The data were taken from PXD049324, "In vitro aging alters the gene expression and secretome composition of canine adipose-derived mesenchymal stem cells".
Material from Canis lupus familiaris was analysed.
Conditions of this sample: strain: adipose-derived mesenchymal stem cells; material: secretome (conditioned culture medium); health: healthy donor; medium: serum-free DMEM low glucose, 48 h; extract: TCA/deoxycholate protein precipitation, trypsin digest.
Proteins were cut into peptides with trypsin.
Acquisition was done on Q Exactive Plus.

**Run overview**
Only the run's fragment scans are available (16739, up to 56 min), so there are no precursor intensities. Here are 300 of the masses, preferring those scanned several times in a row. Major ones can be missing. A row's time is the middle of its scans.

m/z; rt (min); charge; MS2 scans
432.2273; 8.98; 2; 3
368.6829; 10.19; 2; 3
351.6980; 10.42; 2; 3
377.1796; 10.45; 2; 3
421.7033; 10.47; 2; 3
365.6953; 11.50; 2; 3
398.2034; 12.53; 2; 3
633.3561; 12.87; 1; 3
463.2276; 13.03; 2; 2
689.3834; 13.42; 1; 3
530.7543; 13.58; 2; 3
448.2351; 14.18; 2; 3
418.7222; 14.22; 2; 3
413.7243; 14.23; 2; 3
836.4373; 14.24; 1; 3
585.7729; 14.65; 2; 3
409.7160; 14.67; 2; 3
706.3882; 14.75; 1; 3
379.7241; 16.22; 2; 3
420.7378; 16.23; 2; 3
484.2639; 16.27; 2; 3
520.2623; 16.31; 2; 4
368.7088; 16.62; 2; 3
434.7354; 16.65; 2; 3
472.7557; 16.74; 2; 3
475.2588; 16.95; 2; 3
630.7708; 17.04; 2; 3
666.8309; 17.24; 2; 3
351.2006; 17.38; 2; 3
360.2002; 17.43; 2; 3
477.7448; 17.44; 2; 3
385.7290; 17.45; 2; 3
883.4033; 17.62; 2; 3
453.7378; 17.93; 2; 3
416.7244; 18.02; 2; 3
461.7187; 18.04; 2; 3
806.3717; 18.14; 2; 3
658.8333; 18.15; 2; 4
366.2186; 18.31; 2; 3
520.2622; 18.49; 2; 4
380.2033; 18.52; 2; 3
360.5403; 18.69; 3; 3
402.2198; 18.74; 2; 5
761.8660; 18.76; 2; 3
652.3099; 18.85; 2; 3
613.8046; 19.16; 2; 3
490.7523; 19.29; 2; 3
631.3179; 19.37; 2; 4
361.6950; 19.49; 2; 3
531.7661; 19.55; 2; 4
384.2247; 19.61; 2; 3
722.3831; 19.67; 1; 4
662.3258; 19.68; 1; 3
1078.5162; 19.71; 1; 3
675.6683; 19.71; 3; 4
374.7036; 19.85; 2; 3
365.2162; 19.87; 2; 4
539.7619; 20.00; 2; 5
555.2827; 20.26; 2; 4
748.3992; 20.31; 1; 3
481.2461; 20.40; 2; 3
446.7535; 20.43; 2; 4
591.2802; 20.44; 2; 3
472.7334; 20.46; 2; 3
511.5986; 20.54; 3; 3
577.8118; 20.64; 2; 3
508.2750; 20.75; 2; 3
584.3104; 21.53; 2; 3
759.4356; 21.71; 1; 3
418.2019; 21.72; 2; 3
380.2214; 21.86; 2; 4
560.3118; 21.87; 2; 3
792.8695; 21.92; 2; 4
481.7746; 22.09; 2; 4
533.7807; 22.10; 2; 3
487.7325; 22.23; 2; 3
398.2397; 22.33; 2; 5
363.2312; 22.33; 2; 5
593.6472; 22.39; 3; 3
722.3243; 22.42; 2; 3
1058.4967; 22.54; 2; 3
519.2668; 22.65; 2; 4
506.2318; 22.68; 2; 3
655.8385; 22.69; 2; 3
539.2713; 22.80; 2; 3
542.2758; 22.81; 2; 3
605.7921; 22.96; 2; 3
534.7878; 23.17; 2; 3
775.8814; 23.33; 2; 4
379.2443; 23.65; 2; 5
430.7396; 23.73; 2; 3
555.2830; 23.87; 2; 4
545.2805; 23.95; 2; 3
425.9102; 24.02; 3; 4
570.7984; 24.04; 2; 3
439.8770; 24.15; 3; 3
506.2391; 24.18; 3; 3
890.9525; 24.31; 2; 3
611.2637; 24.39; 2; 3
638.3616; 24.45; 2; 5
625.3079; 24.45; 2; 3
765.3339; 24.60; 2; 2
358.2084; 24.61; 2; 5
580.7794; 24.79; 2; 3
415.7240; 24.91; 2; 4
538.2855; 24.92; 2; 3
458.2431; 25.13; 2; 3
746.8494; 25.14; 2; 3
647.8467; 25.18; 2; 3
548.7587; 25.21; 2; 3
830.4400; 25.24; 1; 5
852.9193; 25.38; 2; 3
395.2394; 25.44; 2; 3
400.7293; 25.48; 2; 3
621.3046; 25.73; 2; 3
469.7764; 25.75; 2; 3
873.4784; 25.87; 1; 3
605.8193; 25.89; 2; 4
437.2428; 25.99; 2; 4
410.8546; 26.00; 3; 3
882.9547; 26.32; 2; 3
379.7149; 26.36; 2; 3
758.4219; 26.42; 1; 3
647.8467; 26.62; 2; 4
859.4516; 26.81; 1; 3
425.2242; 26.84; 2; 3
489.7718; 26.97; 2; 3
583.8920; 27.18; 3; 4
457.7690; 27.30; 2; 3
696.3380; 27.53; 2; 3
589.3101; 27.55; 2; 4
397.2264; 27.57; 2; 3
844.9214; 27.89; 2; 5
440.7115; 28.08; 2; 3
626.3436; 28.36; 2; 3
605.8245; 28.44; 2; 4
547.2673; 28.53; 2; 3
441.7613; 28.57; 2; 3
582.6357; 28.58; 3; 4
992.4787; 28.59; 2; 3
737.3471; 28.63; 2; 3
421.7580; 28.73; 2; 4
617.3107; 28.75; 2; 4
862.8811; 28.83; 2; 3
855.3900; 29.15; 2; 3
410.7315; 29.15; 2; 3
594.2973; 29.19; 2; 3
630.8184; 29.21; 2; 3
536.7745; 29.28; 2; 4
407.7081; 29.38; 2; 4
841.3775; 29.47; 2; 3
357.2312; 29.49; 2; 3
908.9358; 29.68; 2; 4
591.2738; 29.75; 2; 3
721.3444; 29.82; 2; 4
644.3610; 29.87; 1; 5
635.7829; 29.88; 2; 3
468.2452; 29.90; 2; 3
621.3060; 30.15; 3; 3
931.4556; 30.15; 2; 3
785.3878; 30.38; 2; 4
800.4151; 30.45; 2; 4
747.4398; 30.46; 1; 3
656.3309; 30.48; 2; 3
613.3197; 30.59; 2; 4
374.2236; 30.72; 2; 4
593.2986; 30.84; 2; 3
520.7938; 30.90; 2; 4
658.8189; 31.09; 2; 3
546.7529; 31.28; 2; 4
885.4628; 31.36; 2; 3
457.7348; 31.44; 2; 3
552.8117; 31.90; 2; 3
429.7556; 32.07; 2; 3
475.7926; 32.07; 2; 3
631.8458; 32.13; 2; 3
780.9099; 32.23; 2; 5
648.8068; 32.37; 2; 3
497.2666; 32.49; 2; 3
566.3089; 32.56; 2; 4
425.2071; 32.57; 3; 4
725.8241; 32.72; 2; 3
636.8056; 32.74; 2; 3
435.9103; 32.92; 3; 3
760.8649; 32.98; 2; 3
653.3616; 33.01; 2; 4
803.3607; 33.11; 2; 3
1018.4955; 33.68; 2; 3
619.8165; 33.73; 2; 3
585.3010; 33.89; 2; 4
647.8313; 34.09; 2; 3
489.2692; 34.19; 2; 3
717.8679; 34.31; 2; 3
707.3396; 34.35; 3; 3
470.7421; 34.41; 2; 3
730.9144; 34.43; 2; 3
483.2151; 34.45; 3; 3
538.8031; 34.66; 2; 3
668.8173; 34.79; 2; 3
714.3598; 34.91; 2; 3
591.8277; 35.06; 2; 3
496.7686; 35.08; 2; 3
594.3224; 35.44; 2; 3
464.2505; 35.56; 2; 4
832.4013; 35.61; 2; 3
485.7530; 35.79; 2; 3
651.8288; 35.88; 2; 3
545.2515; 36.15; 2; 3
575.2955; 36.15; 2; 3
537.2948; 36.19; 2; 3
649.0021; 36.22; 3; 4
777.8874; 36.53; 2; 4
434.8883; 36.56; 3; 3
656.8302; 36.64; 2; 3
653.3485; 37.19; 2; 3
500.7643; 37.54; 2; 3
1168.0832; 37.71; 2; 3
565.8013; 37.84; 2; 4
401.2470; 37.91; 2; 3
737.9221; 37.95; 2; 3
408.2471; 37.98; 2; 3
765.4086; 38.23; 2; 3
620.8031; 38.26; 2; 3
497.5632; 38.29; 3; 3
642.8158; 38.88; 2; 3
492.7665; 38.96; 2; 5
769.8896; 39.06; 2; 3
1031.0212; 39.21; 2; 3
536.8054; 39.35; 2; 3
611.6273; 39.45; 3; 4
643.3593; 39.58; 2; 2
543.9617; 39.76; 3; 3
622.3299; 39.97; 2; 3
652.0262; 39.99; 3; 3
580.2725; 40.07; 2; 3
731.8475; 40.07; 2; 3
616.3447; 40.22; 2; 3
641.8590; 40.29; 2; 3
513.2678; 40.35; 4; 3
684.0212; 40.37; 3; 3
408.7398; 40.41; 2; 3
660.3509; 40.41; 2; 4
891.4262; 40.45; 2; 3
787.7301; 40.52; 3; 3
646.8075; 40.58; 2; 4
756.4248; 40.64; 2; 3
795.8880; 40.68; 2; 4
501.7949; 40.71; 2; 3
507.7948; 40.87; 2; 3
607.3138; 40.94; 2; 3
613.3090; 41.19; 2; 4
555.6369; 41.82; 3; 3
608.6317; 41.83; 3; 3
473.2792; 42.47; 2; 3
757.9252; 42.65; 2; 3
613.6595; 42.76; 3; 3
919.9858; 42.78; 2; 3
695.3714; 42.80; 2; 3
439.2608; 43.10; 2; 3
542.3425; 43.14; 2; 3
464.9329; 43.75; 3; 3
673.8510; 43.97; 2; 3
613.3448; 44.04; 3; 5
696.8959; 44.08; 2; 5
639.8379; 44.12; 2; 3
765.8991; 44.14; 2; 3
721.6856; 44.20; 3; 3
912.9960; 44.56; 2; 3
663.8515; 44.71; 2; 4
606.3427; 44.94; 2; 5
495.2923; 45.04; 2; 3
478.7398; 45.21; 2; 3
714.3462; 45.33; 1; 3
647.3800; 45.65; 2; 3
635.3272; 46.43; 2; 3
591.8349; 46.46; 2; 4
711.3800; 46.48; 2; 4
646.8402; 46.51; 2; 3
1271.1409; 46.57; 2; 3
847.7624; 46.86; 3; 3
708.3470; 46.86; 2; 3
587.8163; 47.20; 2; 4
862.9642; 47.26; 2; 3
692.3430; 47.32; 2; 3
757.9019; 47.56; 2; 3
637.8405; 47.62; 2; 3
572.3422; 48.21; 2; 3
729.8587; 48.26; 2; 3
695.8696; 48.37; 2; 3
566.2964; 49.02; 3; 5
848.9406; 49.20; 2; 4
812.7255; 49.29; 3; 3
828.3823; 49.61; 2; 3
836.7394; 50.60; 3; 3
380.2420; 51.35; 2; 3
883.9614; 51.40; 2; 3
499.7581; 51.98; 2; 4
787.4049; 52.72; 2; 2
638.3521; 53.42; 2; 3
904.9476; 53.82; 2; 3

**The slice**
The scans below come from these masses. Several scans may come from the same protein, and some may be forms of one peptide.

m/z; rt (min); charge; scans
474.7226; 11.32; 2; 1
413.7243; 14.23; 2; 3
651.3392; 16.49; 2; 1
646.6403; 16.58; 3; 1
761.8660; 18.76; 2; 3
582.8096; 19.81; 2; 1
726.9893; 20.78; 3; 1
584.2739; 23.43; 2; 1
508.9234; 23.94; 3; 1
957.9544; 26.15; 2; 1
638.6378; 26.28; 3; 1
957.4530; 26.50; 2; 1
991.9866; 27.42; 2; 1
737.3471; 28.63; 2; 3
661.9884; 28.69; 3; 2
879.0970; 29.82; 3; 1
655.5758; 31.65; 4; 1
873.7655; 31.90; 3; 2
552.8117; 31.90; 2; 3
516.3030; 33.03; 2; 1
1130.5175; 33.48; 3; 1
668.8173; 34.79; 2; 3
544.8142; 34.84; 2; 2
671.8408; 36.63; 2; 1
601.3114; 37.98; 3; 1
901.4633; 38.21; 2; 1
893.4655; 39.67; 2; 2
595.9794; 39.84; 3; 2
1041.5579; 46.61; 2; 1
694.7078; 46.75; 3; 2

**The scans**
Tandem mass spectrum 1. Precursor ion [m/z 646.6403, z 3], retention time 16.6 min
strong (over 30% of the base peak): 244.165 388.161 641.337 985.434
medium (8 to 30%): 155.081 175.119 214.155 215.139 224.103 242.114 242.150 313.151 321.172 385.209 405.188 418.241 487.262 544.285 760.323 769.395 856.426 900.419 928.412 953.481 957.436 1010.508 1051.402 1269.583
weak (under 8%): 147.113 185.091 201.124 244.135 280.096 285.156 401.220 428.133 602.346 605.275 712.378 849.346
Marked peaks: 175.119 y1 +R; 487.262 y5; 244.135 y5 2+; 544.285 y6 +G; 641.337 y7 +P; 321.172 y7 2+; 712.378 y8 +A; 769.395 y9 +G; 856.426 y10 +S; 953.481 y11 +P; 1010.508 y12 +G; 760.323 b8; 928.412 b10 +PA; 985.434 b11 +G; 900.419 a10; 957.436 a11; 155.081 internal GP; 185.091 internal PS; 224.103 internal GPS-H2O; 242.114 internal GPS; 313.151 internal AGPS
Candidate sequences:
* SGDRGETGPAGPSGAPGPAGSR (90%)
Protein: Collagen type III alpha 1 chain (COL3A1, A0A8C0MYN9)

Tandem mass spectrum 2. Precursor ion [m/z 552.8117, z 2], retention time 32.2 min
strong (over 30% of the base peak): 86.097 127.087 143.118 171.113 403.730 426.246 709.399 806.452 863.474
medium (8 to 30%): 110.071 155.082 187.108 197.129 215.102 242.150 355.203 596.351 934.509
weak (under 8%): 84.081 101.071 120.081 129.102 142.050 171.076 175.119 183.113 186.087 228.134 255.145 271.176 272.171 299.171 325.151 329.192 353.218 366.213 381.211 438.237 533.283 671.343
Marked peaks: 175.119 y1 +R; 272.171 y2 +P; 329.192 y3 +G; 426.246 y4 +P; 596.351 y6 +GI; 709.399 y7 +P(+15.99); 355.203 y7 2+; 806.452 y8 +P; 403.730 y8 2+; 863.474 y9 +G; 934.509 y10 +A; 171.113 b2 +GL; 242.150 b3 +A; 299.171 b4 +G; 255.145 y2-NH3; 143.118 a2; 271.176 a4; 127.087 internal GP-CO; 155.082 internal GP; 171.076 internal P(+15.99)G; 325.151 internal GPP(+15.99)G; 381.211 internal PP(+15.99)GI; 438.237 internal P(+15.99)GIPG; 86.097 immonium L/I
Candidate sequences:
* GLAGPP(+15.99)GIPGPR (90%)
Protein: Collagen type III alpha 1 chain (COL3A1, A0A8C0MYN9)

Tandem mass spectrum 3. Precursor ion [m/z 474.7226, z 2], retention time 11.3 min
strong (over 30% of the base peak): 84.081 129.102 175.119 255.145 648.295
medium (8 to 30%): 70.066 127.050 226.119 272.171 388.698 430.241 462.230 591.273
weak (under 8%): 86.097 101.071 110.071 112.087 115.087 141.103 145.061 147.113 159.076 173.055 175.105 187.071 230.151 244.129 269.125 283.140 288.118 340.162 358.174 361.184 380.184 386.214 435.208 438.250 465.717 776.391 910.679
Marked peaks: 175.119 y1 +R; 361.184 y3 +GE; 462.230 y4 +T; 591.273 y5 +E; 648.295 y6 +G; 776.391 y7 +K; 388.698 y7 2+; 173.055 b2 +GD; 358.174 b4 +KG; 380.184 y7-NH3 2+; 283.140 b3-H2O; 340.162 b4-H2O; 145.061 a2; 465.717 p-H2O 2+; 288.118 internal GET; 84.081 immonium K-NH3; 112.087 immonium R-NH3
Candidate sequences:
* GDKGETGER (99%)
Protein: Collagen type III alpha 1 chain (COL3A1, A0A8C0MYN9)

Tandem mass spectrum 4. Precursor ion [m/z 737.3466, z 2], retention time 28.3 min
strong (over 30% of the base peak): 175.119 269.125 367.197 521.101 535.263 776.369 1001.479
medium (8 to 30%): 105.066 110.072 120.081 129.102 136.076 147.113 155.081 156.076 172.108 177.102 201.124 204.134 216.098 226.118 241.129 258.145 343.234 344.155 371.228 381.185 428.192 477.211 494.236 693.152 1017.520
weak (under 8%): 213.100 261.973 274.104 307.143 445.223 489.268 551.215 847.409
Marked peaks: 156.076 y1 +H; 213.100 y2 +G; 381.185 y4 +PA; 535.263 y6 +PG; 776.369 y9 +PGS; 847.409 y10 +A; 1001.479 y12 +PG; 177.102 a2; 226.118 internal PGA; 269.125 internal PGN; 494.236 internal PGNPGA; 110.072 immonium H; 120.081 immonium F
Candidate sequences:
* GFPGNPGAPGSPGPAGH (90%)
Protein: Collagen type III alpha 1 chain (COL3A1, A0A8C0MYN9)

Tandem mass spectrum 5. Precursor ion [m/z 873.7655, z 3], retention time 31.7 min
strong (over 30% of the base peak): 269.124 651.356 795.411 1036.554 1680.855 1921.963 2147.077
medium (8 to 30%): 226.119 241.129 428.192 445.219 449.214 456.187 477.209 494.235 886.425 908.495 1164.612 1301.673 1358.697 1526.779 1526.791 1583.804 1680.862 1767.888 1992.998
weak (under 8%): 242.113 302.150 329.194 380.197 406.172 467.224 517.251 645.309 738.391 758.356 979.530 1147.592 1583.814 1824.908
Against scan 4, this peptide measures about 1145.60 Da heavier. Shifted by that mass: that scan's y1 to 1301.673 (y14 here), y2 to 1358.697 (y15 here), y4 to 1526.779 (y17 here), y6 to 1680.855 (y19 here), y9 to 1921.963 (y22 here).
Marked peaks: 329.194 y3 +GPR; 651.356 y7; 738.391 y8 +S; 795.411 y9 +G; 908.495 y10 +I; 979.530 y11 +A; 1036.554 y12 +G; 1164.612 y13 +Q; 1301.673 y14 +H; 1358.697 y15 +G; 1526.779 y17 +PA; 1583.804 y18 +G; 1680.855 y19 +P; 1767.888 y20 +S; 1921.963 y22 +PG; 1992.998 y23 +A; 2147.077 y25 +PG; 302.150 b3 +GFP; 1147.592 y13-NH3; 456.187 b5-NH3; 226.119 internal PGA; 242.113 internal PGS; 269.124 internal PGN; 467.224 internal PGAPGS; 494.235 internal PGNPGA; 517.251 internal PGPAGH
Candidate sequences:
* GFPGNPGAPGSPGPAGHQGAIGSPGPAGPR (99%)
Protein: Collagen type III alpha 1 chain (COL3A1, A0A8C0MYN9)

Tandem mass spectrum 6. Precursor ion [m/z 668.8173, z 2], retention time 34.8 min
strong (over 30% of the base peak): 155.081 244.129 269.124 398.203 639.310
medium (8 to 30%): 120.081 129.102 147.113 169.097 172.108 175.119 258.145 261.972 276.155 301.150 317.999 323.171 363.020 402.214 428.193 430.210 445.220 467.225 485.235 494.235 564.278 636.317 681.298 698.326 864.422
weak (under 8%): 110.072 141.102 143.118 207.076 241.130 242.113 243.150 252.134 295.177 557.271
Relative to scan 4, this peptide measures about 137.06 Da lighter. Shifted by that mass: that scan's y4 to 244.129 (y3 here), y6 to 398.203 (y5 here), y9 to 639.310 (y8 here), y12 to 864.422 (y11 here).
Marked peaks: 244.129 y3 +PAG; 301.150 y4 +G; 398.203 y5 +P; 485.235 y6 +S; 639.310 y8 +PG; 864.422 y11 +PGA; 698.326 b8; 467.225 y6-H2O; 681.298 b8-NH3; 141.102 internal AP-CO; 155.081 internal PG; 169.097 internal AP; 242.113 internal PGS; 252.134 internal PGP; 269.124 internal PGN; 323.171 internal PGAP; 494.235 internal PGNPGA; 120.081 immonium F
Candidate sequences:
* GFPGNPGAPGSPGPAG (90%)
Protein: Collagen type III alpha 1 chain (COL3A1, A0A8C0MYN9)

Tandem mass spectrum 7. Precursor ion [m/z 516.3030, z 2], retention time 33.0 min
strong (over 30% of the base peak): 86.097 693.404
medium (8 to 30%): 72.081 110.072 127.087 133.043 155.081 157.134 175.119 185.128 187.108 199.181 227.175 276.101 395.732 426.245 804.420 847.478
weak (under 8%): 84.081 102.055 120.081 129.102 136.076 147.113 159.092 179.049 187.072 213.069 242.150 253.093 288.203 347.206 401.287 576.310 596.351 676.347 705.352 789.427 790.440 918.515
Relative to scan 2, the neutral mass is about 73.02 Da lighter. The peaks in common include scan 2's y1, y4 and y6.
Marked peaks: 175.119 y1 +R; 426.245 y4 +PGP; 596.351 y6 +GI; 693.404 y7 +P; 347.206 y7 2+; 395.732 y8 2+ +P; 847.478 y9 +G; 918.515 y10 +A; 185.128 b2 +LA; 242.150 b3 +G; 157.134 a2; 127.087 internal GP-CO; 155.081 internal GP; 86.097 immonium L/I
Candidate sequences:
* LAGPPGIPGPR (99%)
Protein: Collagen type III alpha 1 chain (COL3A1, A0A8C0MYN9)

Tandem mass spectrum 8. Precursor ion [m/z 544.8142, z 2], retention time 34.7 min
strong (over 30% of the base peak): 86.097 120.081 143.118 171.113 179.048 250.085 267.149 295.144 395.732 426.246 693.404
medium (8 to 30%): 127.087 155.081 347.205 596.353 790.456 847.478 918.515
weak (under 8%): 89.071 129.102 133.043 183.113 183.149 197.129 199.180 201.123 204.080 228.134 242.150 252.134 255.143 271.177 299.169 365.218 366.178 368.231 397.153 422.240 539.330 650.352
Against scan 2, this peptide measures about 15.99 Da lighter. Shared peaks include scan 2's b2, b3, b4, y4 and y6. Moved by the same mass, divided by the ion's charge: that scan's y7 to 693.404, y7 2+ to 347.205, y8 to 790.456, y8 2+ to 395.732, y9 to 847.478.
Marked peaks: 426.246 y4; 539.330 y5 +I; 596.353 y6 +G; 693.404 y7 +P; 347.205 y7 2+; 790.456 y8 +P; 395.732 y8 2+; 847.478 y9 +G; 918.515 y10 +A; 171.113 b2 +GL; 242.150 b3 +A; 299.169 b4 +G; 255.143 y2-NH3; 143.118 a2; 271.177 a4; 127.087 internal GP-CO; 155.081 internal GP; 252.134 internal GPP; 365.218 internal PPGI; 422.240 internal PGIPG; 86.097 immonium L/I
Candidate sequences:
* GLAGPPGIPGPR (99%)
Protein: Collagen type III alpha 1 chain (COL3A1, A0A8C0MYN9)

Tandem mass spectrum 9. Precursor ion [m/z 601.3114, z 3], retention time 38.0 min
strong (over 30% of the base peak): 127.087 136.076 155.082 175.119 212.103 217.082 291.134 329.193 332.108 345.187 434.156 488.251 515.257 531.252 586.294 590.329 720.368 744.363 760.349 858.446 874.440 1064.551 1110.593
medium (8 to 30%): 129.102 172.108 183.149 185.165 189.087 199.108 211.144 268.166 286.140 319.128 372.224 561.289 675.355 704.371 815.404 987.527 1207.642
Marked peaks: 175.119 y1 +R; 329.193 y3 +PG; 515.257 y5 +GE; 586.294 y6 +A; 744.363 y8 +GT; 815.404 y9 +A; 155.082 b2 +GP; 720.368 b8; 874.440 b10 +PG; 987.527 b11 +L; 1064.551 y12-H2O; 127.087 a2; 268.166 internal GLP
Candidate sequences:
* GPP(+15.99)GPQGLPGLAGTAGEPGR (25%)
* GPPGPQGLP(+15.99)GLAGTAGEPGR (10%)
Protein: Collagen type III alpha 1 chain (COL3A1, A0A8C0MYN9), if the peptide is right

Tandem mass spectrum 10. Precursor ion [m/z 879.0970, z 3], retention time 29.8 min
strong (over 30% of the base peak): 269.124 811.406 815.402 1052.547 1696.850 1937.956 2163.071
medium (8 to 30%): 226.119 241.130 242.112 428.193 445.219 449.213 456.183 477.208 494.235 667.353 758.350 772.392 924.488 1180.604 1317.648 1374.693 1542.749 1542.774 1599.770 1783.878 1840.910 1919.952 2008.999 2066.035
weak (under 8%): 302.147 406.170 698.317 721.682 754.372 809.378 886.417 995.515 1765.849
Relative to scan 5, the neutral mass is about 15.99 Da heavier. Recurring here: that scan's b3. Shifted by that mass: scan 5's y7 to 667.353, y8 to 754.372, y9 to 811.406, y10 to 924.488, y11 to 995.515.
Marked peaks: 667.353 y7; 754.372 y8 +S; 811.406 y9 +G; 924.488 y10 +I; 995.515 y11 +A; 1052.547 y12 +G; 1180.604 y13 +Q; 1317.648 y14 +H; 1374.693 y15 +G; 1542.774 y17 +PA; 1599.770 y18 +G; 1696.850 y19 +P; 1783.878 y20 +S; 1840.910 y21 +G; 1937.956 y22 +P; 2008.999 y23 +A; 2066.035 y24 +G; 2163.071 y25 +P; 302.147 b3 +GFP; 698.317 b8; 1765.849 y20-H2O; 1919.952 y22-H2O; 456.183 b5-NH3; 226.119 internal PGA; 242.112 internal PGS; 269.124 internal PGN; 494.235 internal PGNPGA
Candidate sequences:
* GFPGNPGAPGSPGPAGHQGAIGSP(+15.99)GPAGPR (60%)
Protein: Collagen type III alpha 1 chain (COL3A1, A0A8C0MYN9), if the peptide is right

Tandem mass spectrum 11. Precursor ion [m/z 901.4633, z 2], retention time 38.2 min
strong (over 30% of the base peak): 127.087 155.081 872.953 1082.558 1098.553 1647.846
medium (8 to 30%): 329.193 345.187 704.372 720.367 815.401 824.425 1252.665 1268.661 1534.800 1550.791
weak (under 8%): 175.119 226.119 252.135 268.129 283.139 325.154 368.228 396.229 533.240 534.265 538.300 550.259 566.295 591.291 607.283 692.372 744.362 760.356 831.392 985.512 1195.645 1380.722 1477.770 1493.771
Marked peaks: 175.119 y1 +R; 329.193 y3 +PG; 744.362 y8; 815.401 y9 +A; 985.512 y11 +GL; 1082.558 y12 +P; 1195.645 y13 +L; 1252.665 y14 +G; 1380.722 y15 +Q; 1477.770 y16 +P; 1534.800 y17 +G; 1647.846 y18 +P(+15.99); 824.425 y18 2+; 872.953 y19 2+ +P; 155.081 b2 +GP; 268.129 b3 +P(+15.99); 325.154 b4 +G; 550.259 b6 +PQ; 607.283 b7 +G; 720.367 b8 +L; 533.240 b6-NH3; 1098.553 b13-NH3; 127.087 a2; 692.372 a8; 226.119 internal PQ; 283.139 internal GPQ; 566.295 internal P(+15.99)GPQGL
Candidate sequences:
* GPP(+15.99)GPQGLPGLAGTAGEPGR (70%)
Protein: Collagen type III alpha 1 chain (COL3A1, A0A8C0MYN9), if the peptide is right

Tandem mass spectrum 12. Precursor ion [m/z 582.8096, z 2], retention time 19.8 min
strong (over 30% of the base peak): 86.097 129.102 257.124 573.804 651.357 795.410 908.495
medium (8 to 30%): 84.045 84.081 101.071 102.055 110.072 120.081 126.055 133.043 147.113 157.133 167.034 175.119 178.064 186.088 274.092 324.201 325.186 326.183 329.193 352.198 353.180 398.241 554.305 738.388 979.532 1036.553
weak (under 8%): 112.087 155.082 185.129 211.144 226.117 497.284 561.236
Relative to scan 5, this peptide measures about 1454.67 Da lighter. The peaks in common include scan 5's y3, y7, y8, y9, y10, y11 and y12.
Marked peaks: 175.119 y1 +R; 329.193 y3 +GP; 497.284 y5 +PA; 554.305 y6 +G; 651.357 y7 +P; 326.183 y7 2+; 738.388 y8 +S; 795.410 y9 +G; 908.495 y10 +I; 979.532 y11 +A; 1036.553 y12 +G; 186.088 b2 +QG; 257.124 b3 +A; 352.198 b4-H2O; 353.180 b4-NH3; 101.071 a1; 573.804 p-H2O 2+; 155.082 internal PG; 157.133 internal AI-CO; 185.129 internal AI; 226.117 internal GPA; 84.045 immonium Q-NH3; 86.097 immonium L/I; 112.087 immonium R-NH3
Candidate sequences:
* QGAIGSPGPAGPR (99%)
Protein: Collagen type III alpha 1 chain (COL3A1, A0A8C0MYN9)

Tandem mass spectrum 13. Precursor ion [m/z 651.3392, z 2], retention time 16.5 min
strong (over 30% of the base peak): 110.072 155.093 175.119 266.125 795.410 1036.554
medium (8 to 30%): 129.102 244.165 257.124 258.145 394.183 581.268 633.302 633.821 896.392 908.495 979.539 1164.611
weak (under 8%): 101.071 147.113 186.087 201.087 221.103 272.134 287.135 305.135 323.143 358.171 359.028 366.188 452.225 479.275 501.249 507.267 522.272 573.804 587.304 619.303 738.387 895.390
Against scan 12, this peptide measures about 137.06 Da heavier. The peaks in common include scan 12's y1, y8, y9, y10, y11 and y12. Shifted by that mass: scan 12's b2 to 323.143 (b3 here), b3 to 394.183 (b4 here).
Marked peaks: 175.119 y1 +R; 738.387 y8; 795.410 y9 +G; 908.495 y10 +I; 979.539 y11 +A; 1036.554 y12 +G; 1164.611 y13 +Q; 266.125 b2 +HQ; 323.143 b3 +G; 394.183 b4 +A; 507.267 b5 +I; 573.804 y13-H2O 2+; 305.135 b3-H2O; 366.188 a4; 479.275 a5; 186.087 internal QG; 257.124 internal QGA; 258.145 internal IGS; 101.071 immonium Q; 110.072 immonium H
Candidate sequences:
* HQGAIGSPGPAGPR (99%)
Protein: Collagen type III alpha 1 chain (COL3A1, A0A8C0MYN9)

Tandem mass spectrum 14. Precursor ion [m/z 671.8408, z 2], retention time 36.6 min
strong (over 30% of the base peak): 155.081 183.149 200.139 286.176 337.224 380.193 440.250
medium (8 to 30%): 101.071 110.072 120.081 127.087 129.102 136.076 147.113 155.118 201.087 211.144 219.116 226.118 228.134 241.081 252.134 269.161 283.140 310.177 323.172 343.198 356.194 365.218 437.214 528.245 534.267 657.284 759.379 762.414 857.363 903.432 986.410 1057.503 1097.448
Marked peaks: 286.176 y3 +PLG; 343.198 y4 +G; 440.250 y5 +P; 762.414 y9; 903.432 b11; 1057.503 b13 +PG; 226.118 internal PGA; 252.134 internal PGP; 283.140 internal GPQ; 323.172 internal PPGA; 365.218 internal PGPL; 380.193 internal PGPQ; 437.214 internal PGPQG; 534.267 internal PGPQGP; 101.071 immonium Q
Candidate sequences:
* GSPGPQGPPGAPGPLG (90%)
Protein: Collagen type III alpha 1 chain (COL3A1, A0A8C0MYN9)

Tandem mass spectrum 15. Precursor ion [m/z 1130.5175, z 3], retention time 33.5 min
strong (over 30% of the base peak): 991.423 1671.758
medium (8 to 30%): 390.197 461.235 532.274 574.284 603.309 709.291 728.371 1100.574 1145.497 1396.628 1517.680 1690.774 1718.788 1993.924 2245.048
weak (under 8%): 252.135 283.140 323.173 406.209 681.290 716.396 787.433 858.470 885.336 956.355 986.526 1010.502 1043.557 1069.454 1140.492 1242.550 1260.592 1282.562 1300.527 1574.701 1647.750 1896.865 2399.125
Marked peaks: 390.197 y4; 461.235 y5 +A; 532.274 y6 +A; 603.309 y7 +A; 716.396 y8 +L; 787.433 y9 +A; 858.470 y10 +A; 986.526 y12 +GA; 1043.557 y13 +G; 1100.574 y14 +G; 1260.592 y15 +C(+57.02); 1517.680 y17 +PC(+57.02); 1574.701 y18 +G; 1671.758 y19 +P; 1896.865 y22 +PGA; 1993.924 y23 +P; 2245.048 y26 +PPG; 2399.125 y28 +PG; 709.291 b8; 991.423 b11 +PGQ; 1145.497 b13 +PG; 1242.550 b14 +P; 1396.628 b16 +PG; 1647.750 b19 +PPG; 1718.788 b20 +A; 681.290 a8; 252.135 internal PGP; 283.140 internal PGQ; 323.173 internal PPGA; 406.209 internal PGPPG
Candidate sequences:
* GSEGSPGHPGQPGPPGPPGAPGPC(+57.02)C(+57.02)GGGAAALAAAGGEK (99%)
Protein: Collagen type III alpha 1 chain (COL3A1, A0A8C0MYN9)

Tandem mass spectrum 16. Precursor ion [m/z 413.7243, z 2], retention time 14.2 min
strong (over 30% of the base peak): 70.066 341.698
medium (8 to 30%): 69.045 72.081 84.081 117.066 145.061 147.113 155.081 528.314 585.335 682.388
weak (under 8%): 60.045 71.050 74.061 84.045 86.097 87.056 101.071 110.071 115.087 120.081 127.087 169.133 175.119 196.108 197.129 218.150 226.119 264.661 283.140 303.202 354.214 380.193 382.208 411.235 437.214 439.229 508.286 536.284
Marked peaks: 147.113 y1 +K; 303.202 y3 +GV; 528.314 y5 +PQ; 264.661 y5 2+; 585.335 y6 +G; 682.388 y7 +P; 341.698 y7 2+; 145.061 b2 +GS; 117.066 a2; 127.087 internal PG-CO; 155.081 internal PG; 226.119 internal PQ; 283.140 internal GPQ; 380.193 internal PGPQ; 382.208 internal PQGV; 437.214 internal PGPQG; 536.284 internal PGPQGV; 60.045 immonium S; 70.066 immonium P; 72.081 immonium V; 84.045 immonium Q-NH3; 84.081 immonium K-NH3; 101.071 immonium Q
Candidate sequences:
* GSPGPQGVK (99%)
Protein: Collagen type III alpha 1 chain (COL3A1, A0A8C0MYN9)

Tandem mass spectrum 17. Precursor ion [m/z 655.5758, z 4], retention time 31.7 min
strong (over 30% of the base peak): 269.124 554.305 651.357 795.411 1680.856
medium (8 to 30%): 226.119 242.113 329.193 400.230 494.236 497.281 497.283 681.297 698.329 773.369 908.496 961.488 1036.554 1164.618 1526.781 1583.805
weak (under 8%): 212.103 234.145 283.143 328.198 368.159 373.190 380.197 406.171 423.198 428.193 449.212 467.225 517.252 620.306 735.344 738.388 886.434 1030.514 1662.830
The same neutral mass as scan 5, at another charge and at about the same time. The peaks in common include that scan's y8, y9, y10, y12, y13, y17, y18 and y19.
Marked peaks: 329.193 y3 +GPR; 400.230 y4 +A; 497.283 y5 +P; 554.305 y6 +G; 651.357 y7 +P; 738.388 y8 +S; 795.411 y9 +G; 908.496 y10 +I; 1036.554 y12 +GA; 1164.618 y13 +Q; 1526.781 y17; 1583.805 y18 +G; 1680.856 y19 +P; 961.488 y22 2+ +PGS; 698.329 b8; 681.297 b8-NH3; 212.103 internal NP; 226.119 internal PGA; 242.113 internal PGS; 269.124 internal PGN; 423.198 internal PGNPG; 467.225 internal PGAPGS; 494.236 internal PGNPGA; 517.252 internal PGPAGH
Candidate sequences:
* GFPGNPGAPGSPGPAGHQGAIGSPGPAGPR (90%)
Protein: Collagen type III alpha 1 chain (COL3A1, A0A8C0MYN9)

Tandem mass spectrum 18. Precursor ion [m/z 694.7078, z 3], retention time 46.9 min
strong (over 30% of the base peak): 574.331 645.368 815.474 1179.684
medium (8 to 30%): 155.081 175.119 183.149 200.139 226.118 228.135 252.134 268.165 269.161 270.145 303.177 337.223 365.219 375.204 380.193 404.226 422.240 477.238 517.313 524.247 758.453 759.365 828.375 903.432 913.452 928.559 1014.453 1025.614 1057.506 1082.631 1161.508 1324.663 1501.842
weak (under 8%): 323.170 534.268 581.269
Relative to scan 14, the neutral mass is about 739.43 Da heavier. The peaks in common include scan 14's b11 and b13. Moved by the same mass: scan 14's y3 to 1025.614 (y11 here), y4 to 1082.631 (y12 here), y5 to 1179.684 (y13 here), y9 to 1501.842 (y17 here).
Marked peaks: 175.119 y1 +R; 303.177 y3 +GA; 404.226 y4 +T; 517.313 y5 +I; 574.331 y6 +G; 645.368 y7 +A; 758.453 y8 +I; 815.474 y9 +G; 928.559 y10 +L; 1025.614 y11 +P; 1082.631 y12 +G; 1179.684 y13 +P; 1501.842 y17; 524.247 b6; 581.269 b7 +G; 903.432 b11; 1057.506 b13 +PG; 1324.663 b16 +PLG; 155.081 internal PG; 226.118 internal PQ; 252.134 internal PGP; 268.165 internal GPL; 323.170 internal PPGA; 365.219 internal PGPL; 380.193 internal PGPQ; 422.240 internal PGPLG; 534.268 internal PGPQGP
Candidate sequences:
* GSPGPQGPPGAPGPLGIAGITGAR (99%)
Protein: Collagen type III alpha 1 chain (COL3A1, A0A8C0MYN9)

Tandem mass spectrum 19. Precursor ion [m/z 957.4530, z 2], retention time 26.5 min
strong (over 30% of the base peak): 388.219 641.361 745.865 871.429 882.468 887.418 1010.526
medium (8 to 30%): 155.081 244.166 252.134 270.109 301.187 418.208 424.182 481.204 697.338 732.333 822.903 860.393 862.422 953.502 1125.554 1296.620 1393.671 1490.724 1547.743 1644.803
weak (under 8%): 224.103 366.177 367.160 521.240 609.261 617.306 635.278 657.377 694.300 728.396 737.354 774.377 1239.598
Marked peaks: 244.166 y2 +PK; 301.187 y3 +G; 388.219 y4 +S; 641.361 y7 +PGV; 728.396 y8 +S; 882.468 y10 +PG; 953.502 y11 +A; 1010.526 y12 +G; 1125.554 y13 +N(+0.98); 1239.598 y14 +N; 1296.620 y15 +G; 1393.671 y16 +P; 697.338 y16 2+; 1490.724 y17 +P; 745.865 y17 2+; 1547.743 y18 +G; 774.377 y18 2+; 1644.803 y19 +P; 822.903 y19 2+; 871.429 y20 2+ +P; 270.109 b3 +DGP; 367.160 b4 +P; 424.182 b5 +G; 521.240 b6 +P; 737.354 y17-NH3 2+; 862.422 y20-H2O 2+; 155.081 internal GP; 252.134 internal GPP; 366.177 internal PPGN; 481.204 internal PPGNN(+0.98)
Candidate sequences:
* DGPPGPPGNN(+0.98)GAPGSPGVSGPK (99%)
Protein: Collagen type III alpha 1 chain (COL3A1, A0A8C0MYN9)

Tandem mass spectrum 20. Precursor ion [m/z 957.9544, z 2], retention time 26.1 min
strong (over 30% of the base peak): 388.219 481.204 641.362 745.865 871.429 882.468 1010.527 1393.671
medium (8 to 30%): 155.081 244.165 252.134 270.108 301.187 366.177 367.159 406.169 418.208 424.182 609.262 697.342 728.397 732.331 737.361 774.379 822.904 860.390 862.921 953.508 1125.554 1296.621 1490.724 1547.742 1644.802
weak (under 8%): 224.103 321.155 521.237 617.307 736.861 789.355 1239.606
Marked peaks: 244.165 y2 +PK; 301.187 y3 +G; 388.219 y4 +S; 641.362 y7 +PGV; 728.397 y8 +S; 882.468 y10 +PG; 953.508 y11 +A; 1010.527 y12 +G; 1125.554 y13 +N(+0.98); 1239.606 y14 +N; 1296.621 y15 +G; 1393.671 y16 +P; 697.342 y16 2+; 1490.724 y17 +P; 745.865 y17 2+; 1547.742 y18 +G; 774.379 y18 2+; 1644.802 y19 +P; 822.904 y19 2+; 871.429 y20 2+ +P; 270.108 b3 +DGP; 367.159 b4 +P; 424.182 b5 +G; 521.237 b6 +P; 789.355 b9 +PGN; 736.861 y17-H2O 2+; 737.361 y17-NH3 2+; 862.921 y20-NH3 2+; 406.169 b5-H2O; 155.081 internal GP; 252.134 internal GPP; 366.177 internal PPGN; 481.204 internal PPGNN(+0.98)
Candidate sequences:
* DGPPGPPGNN(+0.98)GAPGSPGVSGPK via the M+1 peak (90%)
Protein: Collagen type III alpha 1 chain (COL3A1, A0A8C0MYN9)

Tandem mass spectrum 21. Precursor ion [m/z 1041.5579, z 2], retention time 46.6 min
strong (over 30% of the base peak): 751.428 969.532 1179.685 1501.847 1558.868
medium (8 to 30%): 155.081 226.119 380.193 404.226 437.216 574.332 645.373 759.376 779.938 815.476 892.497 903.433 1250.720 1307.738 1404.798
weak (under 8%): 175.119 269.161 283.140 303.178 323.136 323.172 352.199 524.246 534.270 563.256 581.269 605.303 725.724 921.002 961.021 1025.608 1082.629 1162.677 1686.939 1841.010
The same neutral mass as scan 18, in a different charge state and at about the same time. The peaks in common include scan 18's y4, y6, y7, y9, y11, y12, y13 and y17.
Marked peaks: 175.119 y1 +R; 303.178 y3 +GA; 404.226 y4 +T; 574.332 y6 +GI; 645.373 y7 +A; 815.476 y9 +GI; 1025.608 y11 +PL; 1082.629 y12 +G; 1179.685 y13 +P; 1250.720 y14 +A; 1307.738 y15 +G; 1404.798 y16 +P; 1501.847 y17 +P; 751.428 y17 2+; 1558.868 y18 +G; 779.938 y18 2+; 1686.939 y19 +Q; 892.497 y20 2+ +P; 1841.010 y21 +G; 921.002 y21 2+; 969.532 y22 2+ +P; 524.246 b6; 581.269 b7 +G; 903.433 b11; 961.021 y22-NH3 2+; 563.256 b7-H2O; 155.081 internal PG; 226.119 internal PQ; 283.140 internal GPQ; 323.172 internal PPGA; 380.193 internal PGPQ; 437.216 internal PGPQG; 534.270 internal PGPQGP
Candidate sequences:
* GSPGPQGPPGAPGPLGIAGITGAR (99%)
Protein: Collagen type III alpha 1 chain (COL3A1, A0A8C0MYN9)

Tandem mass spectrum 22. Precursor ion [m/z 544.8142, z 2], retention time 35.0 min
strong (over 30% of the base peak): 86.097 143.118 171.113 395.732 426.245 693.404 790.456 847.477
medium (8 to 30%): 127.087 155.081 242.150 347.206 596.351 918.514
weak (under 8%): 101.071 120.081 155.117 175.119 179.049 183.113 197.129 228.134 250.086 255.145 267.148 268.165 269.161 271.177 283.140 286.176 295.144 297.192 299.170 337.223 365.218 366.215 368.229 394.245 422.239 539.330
Same precursor as scan 8 and at about the same time. Shared peaks include scan 8's y5, y6, y7, y7 2+, y8, y8 2+, y9 and y10.
Marked peaks: 175.119 y1 +R; 426.245 y4 +PGP; 539.330 y5 +I; 596.351 y6 +G; 693.404 y7 +P; 347.206 y7 2+; 790.456 y8 +P; 395.732 y8 2+; 847.477 y9 +G; 918.514 y10 +A; 171.113 b2 +GL; 242.150 b3 +A; 299.170 b4 +G; 255.145 y2-NH3; 143.118 a2; 271.177 a4; 127.087 internal GP-CO; 155.081 internal GP; 268.165 internal PGI; 365.218 internal PPGI; 422.239 internal PGIPG; 86.097 immonium L/I
Candidate sequences:
* GLAGPPGIPGPR (99%)
Protein: Collagen type III alpha 1 chain (COL3A1, A0A8C0MYN9)

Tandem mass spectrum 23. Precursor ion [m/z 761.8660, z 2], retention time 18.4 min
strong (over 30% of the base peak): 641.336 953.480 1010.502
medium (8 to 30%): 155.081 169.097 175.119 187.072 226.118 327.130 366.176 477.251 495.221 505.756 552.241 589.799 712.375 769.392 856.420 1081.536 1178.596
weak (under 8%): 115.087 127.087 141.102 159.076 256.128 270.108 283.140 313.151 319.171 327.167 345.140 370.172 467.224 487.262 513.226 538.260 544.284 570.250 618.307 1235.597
Against scan 1, the neutral mass is about 415.18 Da lighter. Shared peaks include that scan's y5, y6, y7, y8, y9, y10, y11 and y12. Shifted by that mass: scan 1's b8 to 345.140 (b4 here), b10 to 513.226 (b6 here), b11 to 570.250 (b7 here).
Marked peaks: 175.119 y1 +R; 319.171 y3 +GS; 487.262 y5 +PA; 544.284 y6 +G; 641.336 y7 +P; 712.375 y8 +A; 769.392 y9 +G; 856.420 y10 +S; 953.480 y11 +P; 477.251 y11 2+; 1010.502 y12 +G; 505.756 y12 2+; 1081.536 y13 +A; 1178.596 y14 +P; 589.799 y14 2+; 1235.597 y15 +G; 618.307 y15 2+; 187.072 b2 +GE; 345.140 b4 +TG; 513.226 b6 +PA; 570.250 b7 +G; 270.108 b3-H2O; 327.130 b4-H2O; 495.221 b6-H2O; 552.241 b7-H2O; 159.076 a2; 127.087 internal GP-CO; 141.102 internal PA-CO; 155.081 internal GP; 169.097 internal PA; 226.118 internal GPA; 256.128 internal TGP; 283.140 internal GPAG; 313.151 internal AGPS; 327.167 internal TGPA; 467.224 internal PAGPSG
Candidate sequences:
* GETGPAGPSGAPGPAGSR (99%)
Protein: Collagen type III alpha 1 chain (COL3A1, A0A8C0MYN9)

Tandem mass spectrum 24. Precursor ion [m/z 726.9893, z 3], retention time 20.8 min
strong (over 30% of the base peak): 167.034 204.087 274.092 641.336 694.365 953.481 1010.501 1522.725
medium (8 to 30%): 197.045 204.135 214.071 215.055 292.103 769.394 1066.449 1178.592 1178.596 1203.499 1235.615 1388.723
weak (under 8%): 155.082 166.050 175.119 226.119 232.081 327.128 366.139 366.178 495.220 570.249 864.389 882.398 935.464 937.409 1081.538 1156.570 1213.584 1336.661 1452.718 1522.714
Marked peaks: 175.119 y1 +R; 641.336 y7; 769.394 y9 +GA; 953.481 y11 +PS; 1010.501 y12 +G; 1081.538 y13 +A; 1178.592 y14 +P; 1235.615 y15 +G; 1336.661 y16 +T; 570.249 b7; 882.398 b11; 694.365 y8-H2O; 935.464 y11-H2O; 327.128 b4-H2O; 495.220 b6-H2O; 864.389 b11-H2O; 204.087 HexNAc; 274.092 NeuAc-H2O; 292.103 NeuAc; 366.139 HexHexNAc; 1522.725 Y0; 155.082 internal GP; 226.119 internal GPA
Candidate sequences:
* GETGPAGPSGAPGPAGSR plus O-linked sugar of composition HexNAc1Hex1NeuAc1 (+656.228 Da), site not determined (90%)
Protein: Collagen type III alpha 1 chain (COL3A1, A0A8C0MYN9)

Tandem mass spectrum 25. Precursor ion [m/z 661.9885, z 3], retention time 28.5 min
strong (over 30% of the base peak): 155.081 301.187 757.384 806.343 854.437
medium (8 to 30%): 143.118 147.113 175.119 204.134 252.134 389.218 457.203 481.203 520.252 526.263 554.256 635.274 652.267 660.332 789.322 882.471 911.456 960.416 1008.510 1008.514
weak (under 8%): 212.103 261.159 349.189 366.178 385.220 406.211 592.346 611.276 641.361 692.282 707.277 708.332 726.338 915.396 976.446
Marked peaks: 147.113 y1 +K; 204.134 y2 +G; 301.187 y3 +P; 660.332 y8; 757.384 y9 +P; 854.437 y10 +P; 911.456 y11 +G; 1008.510 y12 +P; 976.446 b11; 143.118 a2; 155.081 internal PG; 212.103 internal NP; 252.134 internal PGP; 349.189 internal PGPP; 366.178 internal PPGN; 406.211 internal PGPPG; 457.203 internal PGSSGA; 481.203 internal PPGNN(+0.98); 520.252 internal PGPPGN
Candidate sequences:
* GLPGPPGNN(+0.98)GNPGPPGSSGAPGK (65%)
* GLPGPPGN(+0.98)NGNPGPPGSSGAPGK (10%)
* GLPGPPGNNGN(+0.98)PGPPGSSGAPGK (10%)
Protein: Collagen type III alpha 1 chain (COL3A1, A0A8C0MYN9)

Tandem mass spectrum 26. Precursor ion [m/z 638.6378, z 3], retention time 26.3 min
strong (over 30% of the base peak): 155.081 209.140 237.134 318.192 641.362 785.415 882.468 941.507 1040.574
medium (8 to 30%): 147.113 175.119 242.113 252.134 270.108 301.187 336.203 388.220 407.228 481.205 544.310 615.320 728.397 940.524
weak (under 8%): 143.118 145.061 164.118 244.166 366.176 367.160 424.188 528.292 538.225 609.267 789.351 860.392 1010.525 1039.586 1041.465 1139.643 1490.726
The same neutral mass as scan 19, in a different charge state and at about the same time. The peaks in common include scan 19's y2, y3, y4, y7, y8, y10, y12 and y17.
Marked peaks: 147.113 y1 +K; 244.166 y2 +P; 301.187 y3 +G; 388.220 y4 +S; 544.310 y6 +GV; 641.362 y7 +P; 728.397 y8 +S; 785.415 y9 +G; 882.468 y10 +P; 1010.525 y12 +GA; 1490.726 y17; 270.108 b3 +DGP; 367.160 b4 +P; 789.351 b9; 145.061 a2; 242.113 a3; 155.081 internal GP; 252.134 internal GPP; 366.176 internal PPGN; 481.205 internal PPGNN(+0.98); 538.225 internal PPGNN(+0.98)G
Candidate sequences:
* DGPPGPPGNN(+0.98)GAPGSPGVSGPK (90%)
* DGPPGPPGN(+0.98)NGAPGSPGVSGPK (5%)
Protein: Collagen type III alpha 1 chain (COL3A1, A0A8C0MYN9)

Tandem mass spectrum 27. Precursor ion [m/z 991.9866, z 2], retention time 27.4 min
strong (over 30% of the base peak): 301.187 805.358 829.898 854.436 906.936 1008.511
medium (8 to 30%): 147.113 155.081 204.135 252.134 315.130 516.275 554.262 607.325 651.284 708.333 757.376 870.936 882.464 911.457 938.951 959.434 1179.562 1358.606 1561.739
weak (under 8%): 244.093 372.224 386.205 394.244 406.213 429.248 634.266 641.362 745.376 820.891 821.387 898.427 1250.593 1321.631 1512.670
Marked peaks: 147.113 y1 +K; 204.135 y2 +G; 301.187 y3 +P; 372.224 y4 +A; 429.248 y5 +G; 516.275 y6 +S; 757.376 y9 +PGS; 854.436 y10 +P; 911.457 y11 +G; 1008.511 y12 +P; 1561.739 y18; 829.898 y19 2+ +P; 906.936 y21 2+ +PG; 820.891 y19-H2O 2+; 821.387 y19-NH3 2+; 898.427 y21-NH3 2+; 155.081 internal PG; 252.134 internal PGP
Candidate sequences:
* GLPGPPGNNGNPGPPGSSGAPGK (99%)
Protein: Collagen type III alpha 1 chain (COL3A1, A0A8C0MYN9)

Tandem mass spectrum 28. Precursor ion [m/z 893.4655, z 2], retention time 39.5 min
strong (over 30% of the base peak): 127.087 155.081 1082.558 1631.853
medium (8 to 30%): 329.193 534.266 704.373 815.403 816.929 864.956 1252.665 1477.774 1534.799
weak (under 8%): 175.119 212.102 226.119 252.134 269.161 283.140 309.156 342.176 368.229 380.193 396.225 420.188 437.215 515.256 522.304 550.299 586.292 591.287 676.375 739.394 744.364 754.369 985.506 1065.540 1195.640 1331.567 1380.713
Marked peaks: 175.119 y1 +R; 329.193 y3 +PG; 515.256 y5 +GE; 586.292 y6 +A; 744.364 y8 +GT; 815.403 y9 +A; 985.506 y11 +GL; 1082.558 y12 +P; 1195.640 y13 +L; 1252.665 y14 +G; 1380.713 y15 +Q; 1477.774 y16 +P; 739.394 y16 2+; 1534.799 y17 +G; 1631.853 y18 +P; 864.956 y19 2+ +P; 155.081 b2 +GP; 252.134 b3 +P; 309.156 b4 +G; 534.266 b6 +PQ; 591.287 b7 +G; 704.373 b8 +L; 1065.540 y12-NH3; 127.087 a2; 676.375 a8; 226.119 internal PQ; 283.140 internal GPQ; 380.193 internal PGPQ; 396.225 internal PQGL; 437.215 internal PGPQG; 550.299 internal PGPQGL
Candidate sequences:
* GPPGPQGLPGLAGTAGEPGR (99%)
Protein: Collagen type III alpha 1 chain (COL3A1, A0A8C0MYN9)

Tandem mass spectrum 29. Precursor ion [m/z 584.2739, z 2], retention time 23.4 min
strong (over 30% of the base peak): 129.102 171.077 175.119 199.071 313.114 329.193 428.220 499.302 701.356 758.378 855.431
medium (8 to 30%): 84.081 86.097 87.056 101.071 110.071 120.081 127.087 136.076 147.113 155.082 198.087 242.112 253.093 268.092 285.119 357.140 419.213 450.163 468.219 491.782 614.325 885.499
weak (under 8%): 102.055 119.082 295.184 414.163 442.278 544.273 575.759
Marked peaks: 175.119 y1 +R; 329.193 y3 +PG; 442.278 y4 +L; 499.302 y5 +G; 614.325 y6 +D; 701.356 y7 +S; 758.378 y8 +G; 855.431 y9 +P; 428.220 y9 2+; 199.071 b2 +(+26.02)-DG; 313.114 b3 +N; 419.213 y9-H2O 2+; 450.163 b5-NH3; 171.077 a2; 285.119 a3; 575.759 p-NH3 2+; 127.087 internal PG-CO; 155.082 internal PG; 242.112 internal PGS; 357.140 internal PGSD; 414.163 internal PGSDG; 86.097 immonium L/I; 87.056 immonium N
Candidate sequences:
* (+26.02)-DGNPGSDGLPGR (90%)
Protein: Collagen type III alpha 1 chain (COL3A1, A0A8C0MYN9)

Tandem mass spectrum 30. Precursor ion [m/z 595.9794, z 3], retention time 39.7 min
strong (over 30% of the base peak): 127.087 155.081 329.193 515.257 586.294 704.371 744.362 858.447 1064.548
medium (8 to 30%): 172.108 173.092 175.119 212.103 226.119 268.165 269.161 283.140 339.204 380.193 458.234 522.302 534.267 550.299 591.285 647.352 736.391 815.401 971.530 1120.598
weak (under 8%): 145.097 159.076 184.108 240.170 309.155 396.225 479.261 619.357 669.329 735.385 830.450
Same neutral mass as scan 28, at another charge and at about the same time. Shared peaks include that scan's b7, b8, y1, y3, y5, y6, y8 and y9.
Marked peaks: 175.119 y1 +R; 329.193 y3 +PG; 458.234 y4 +E; 515.257 y5 +G; 586.294 y6 +A; 744.362 y8 +GT; 815.401 y9 +A; 155.081 b2 +GP; 309.155 b4 +PG; 534.267 b6 +PQ; 591.285 b7 +G; 704.371 b8 +L; 858.447 b10 +PG; 971.530 b11 +L; 669.329 y7-H2O; 1064.548 y12-H2O; 127.087 a2; 830.450 a10; 145.097 internal TA-CO; 159.076 internal GT; 173.092 internal TA; 226.119 internal PQ; 268.165 internal GLP; 283.140 internal GPQ; 339.204 internal PGLA; 380.193 internal PGPQ; 396.225 internal PQGL; 550.299 internal PGPQGL
Candidate sequences:
* GPPGPQGLPGLAGTAGEPGR (99%)
Protein: Collagen type III alpha 1 chain (COL3A1, A0A8C0MYN9)

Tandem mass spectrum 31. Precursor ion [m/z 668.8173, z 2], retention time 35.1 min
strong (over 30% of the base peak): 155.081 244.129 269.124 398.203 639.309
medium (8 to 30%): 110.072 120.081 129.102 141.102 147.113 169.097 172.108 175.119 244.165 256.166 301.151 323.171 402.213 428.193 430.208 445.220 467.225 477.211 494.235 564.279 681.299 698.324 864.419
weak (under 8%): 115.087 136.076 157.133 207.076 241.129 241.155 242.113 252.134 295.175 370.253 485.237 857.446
Same precursor as scan 6 and at about the same time. Recurring here: scan 6's b8, y3, y4, y5, y6, y8 and y11.
Marked peaks: 244.129 y3 +PAG; 301.151 y4 +G; 398.203 y5 +P; 485.237 y6 +S; 639.309 y8 +PG; 864.419 y11 +PGA; 698.324 b8; 467.225 y6-H2O; 681.299 b8-NH3; 141.102 internal AP-CO; 155.081 internal PG; 169.097 internal AP; 242.113 internal PGS; 252.134 internal PGP; 269.124 internal PGN; 323.171 internal PGAP; 494.235 internal PGNPGA; 120.081 immonium F
Candidate sequences:
* GFPGNPGAPGSPGPAG (90%)
Protein: Collagen type III alpha 1 chain (COL3A1, A0A8C0MYN9)

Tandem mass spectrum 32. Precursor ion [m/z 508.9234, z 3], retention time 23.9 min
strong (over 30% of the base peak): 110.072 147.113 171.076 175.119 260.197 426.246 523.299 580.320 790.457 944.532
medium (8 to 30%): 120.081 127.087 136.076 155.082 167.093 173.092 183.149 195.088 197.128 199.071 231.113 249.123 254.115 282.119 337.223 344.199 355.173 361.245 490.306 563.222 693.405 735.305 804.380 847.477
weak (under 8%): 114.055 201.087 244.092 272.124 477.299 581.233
Marked peaks: 175.119 y1 +R; 426.246 y4 +PGP; 523.299 y5 +P; 580.320 y6 +G; 693.405 y7 +I; 790.457 y8 +P; 847.477 y9 +G; 944.532 y10 +P; 199.071 b2 +(+26.02)-DG; 581.233 b6; 735.305 b8 +PG; 563.222 b6-H2O; 114.055 a1; 171.076 a2; 272.124 a3; 127.087 internal PG-CO; 155.082 internal PG; 167.093 internal GH-CO; 195.088 internal GH; 282.119 internal SGH; 110.072 immonium H
Candidate sequences:
* (+26.02)-DGTSGHPGPIGPPGPR (85%)
Protein: Collagen type III alpha 1 chain (COL3A1, A0A8C0MYN9)

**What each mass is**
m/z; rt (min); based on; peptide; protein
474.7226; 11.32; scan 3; GDKGETGER; COL3A1
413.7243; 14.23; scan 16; GSPGPQGVK; COL3A1
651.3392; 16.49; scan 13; HQGAIGSPGPAGPR; COL3A1
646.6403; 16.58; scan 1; SGDRGETGPAGPSGAPGPAGSR; COL3A1
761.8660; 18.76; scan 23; GETGPAGPSGAPGPAGSR; COL3A1
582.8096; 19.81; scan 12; QGAIGSPGPAGPR; COL3A1
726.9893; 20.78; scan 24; GETGPAGPSGAPGPAGSR + O-linked sugar of composition HexNAc1Hex1NeuAc1 (+656.228 Da) (site open); COL3A1
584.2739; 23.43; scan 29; (+26.02)-DGNPGSDGLPGR; COL3A1
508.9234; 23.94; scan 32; (+26.02)-DGTSGHPGPIGPPGPR; COL3A1
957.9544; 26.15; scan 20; DGPPGPPGNN(+0.98)GAPGSPGVSGPK via the M+1 peak; COL3A1
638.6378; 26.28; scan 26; DGPPGPPGNN(+0.98)GAPGSPGVSGPK (site uncertain); COL3A1
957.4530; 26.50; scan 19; DGPPGPPGNN(+0.98)GAPGSPGVSGPK; COL3A1
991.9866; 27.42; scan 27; GLPGPPGNNGNPGPPGSSGAPGK; COL3A1
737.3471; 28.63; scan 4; GFPGNPGAPGSPGPAGH; COL3A1
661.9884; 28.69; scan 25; GLPGPPGNN(+0.98)GNPGPPGSSGAPGK (site uncertain); COL3A1
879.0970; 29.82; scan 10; GFPGNPGAPGSPGPAGHQGAIGSP(+15.99)GPAGPR (uncertain); COL3A1, if the peptide is right
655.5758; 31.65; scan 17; GFPGNPGAPGSPGPAGHQGAIGSPGPAGPR; COL3A1
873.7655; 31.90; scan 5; GFPGNPGAPGSPGPAGHQGAIGSPGPAGPR; COL3A1
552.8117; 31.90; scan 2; GLAGPP(+15.99)GIPGPR; COL3A1
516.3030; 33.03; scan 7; LAGPPGIPGPR; COL3A1
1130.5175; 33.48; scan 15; GSEGSPGHPGQPGPPGPPGAPGPC(+57.02)C(+57.02)GGGAAALAAAGGEK; COL3A1
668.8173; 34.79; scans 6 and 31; GFPGNPGAPGSPGPAG; COL3A1
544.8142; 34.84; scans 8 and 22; GLAGPPGIPGPR; COL3A1
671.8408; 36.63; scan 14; GSPGPQGPPGAPGPLG; COL3A1
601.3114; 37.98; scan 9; GPP(+15.99)GPQGLPGLAGTAGEPGR (only a guess); COL3A1, if the peptide is right
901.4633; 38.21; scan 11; GPP(+15.99)GPQGLPGLAGTAGEPGR (uncertain); COL3A1, if the peptide is right
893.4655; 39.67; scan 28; GPPGPQGLPGLAGTAGEPGR; COL3A1
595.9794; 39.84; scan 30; GPPGPQGLPGLAGTAGEPGR; COL3A1
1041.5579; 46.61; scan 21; GSPGPQGPPGAPGPLGIAGITGAR; COL3A1
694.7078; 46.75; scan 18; GSPGPQGPPGAPGPLGIAGITGAR; COL3A1

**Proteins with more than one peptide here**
- Scans 1, 2, 3, 4, 5, 6, 7, 8, 12, 13, 14, 15, 16, 17, 18, 19, 20, 21, 22, 23, 24, 25, 26, 27, 28, 29, 30, 31 and 32: 19 peptides of Collagen type III alpha 1 chain (COL3A1, A0A8C0MYN9). These scans cover residues 879-923, 933-977, 993-1024, 1061-1082, 1092-1100, 1110-1139, 1151-1166 and 1173-1211 of its 1465 residues. Scans 9, 10 and 11 may belong here too.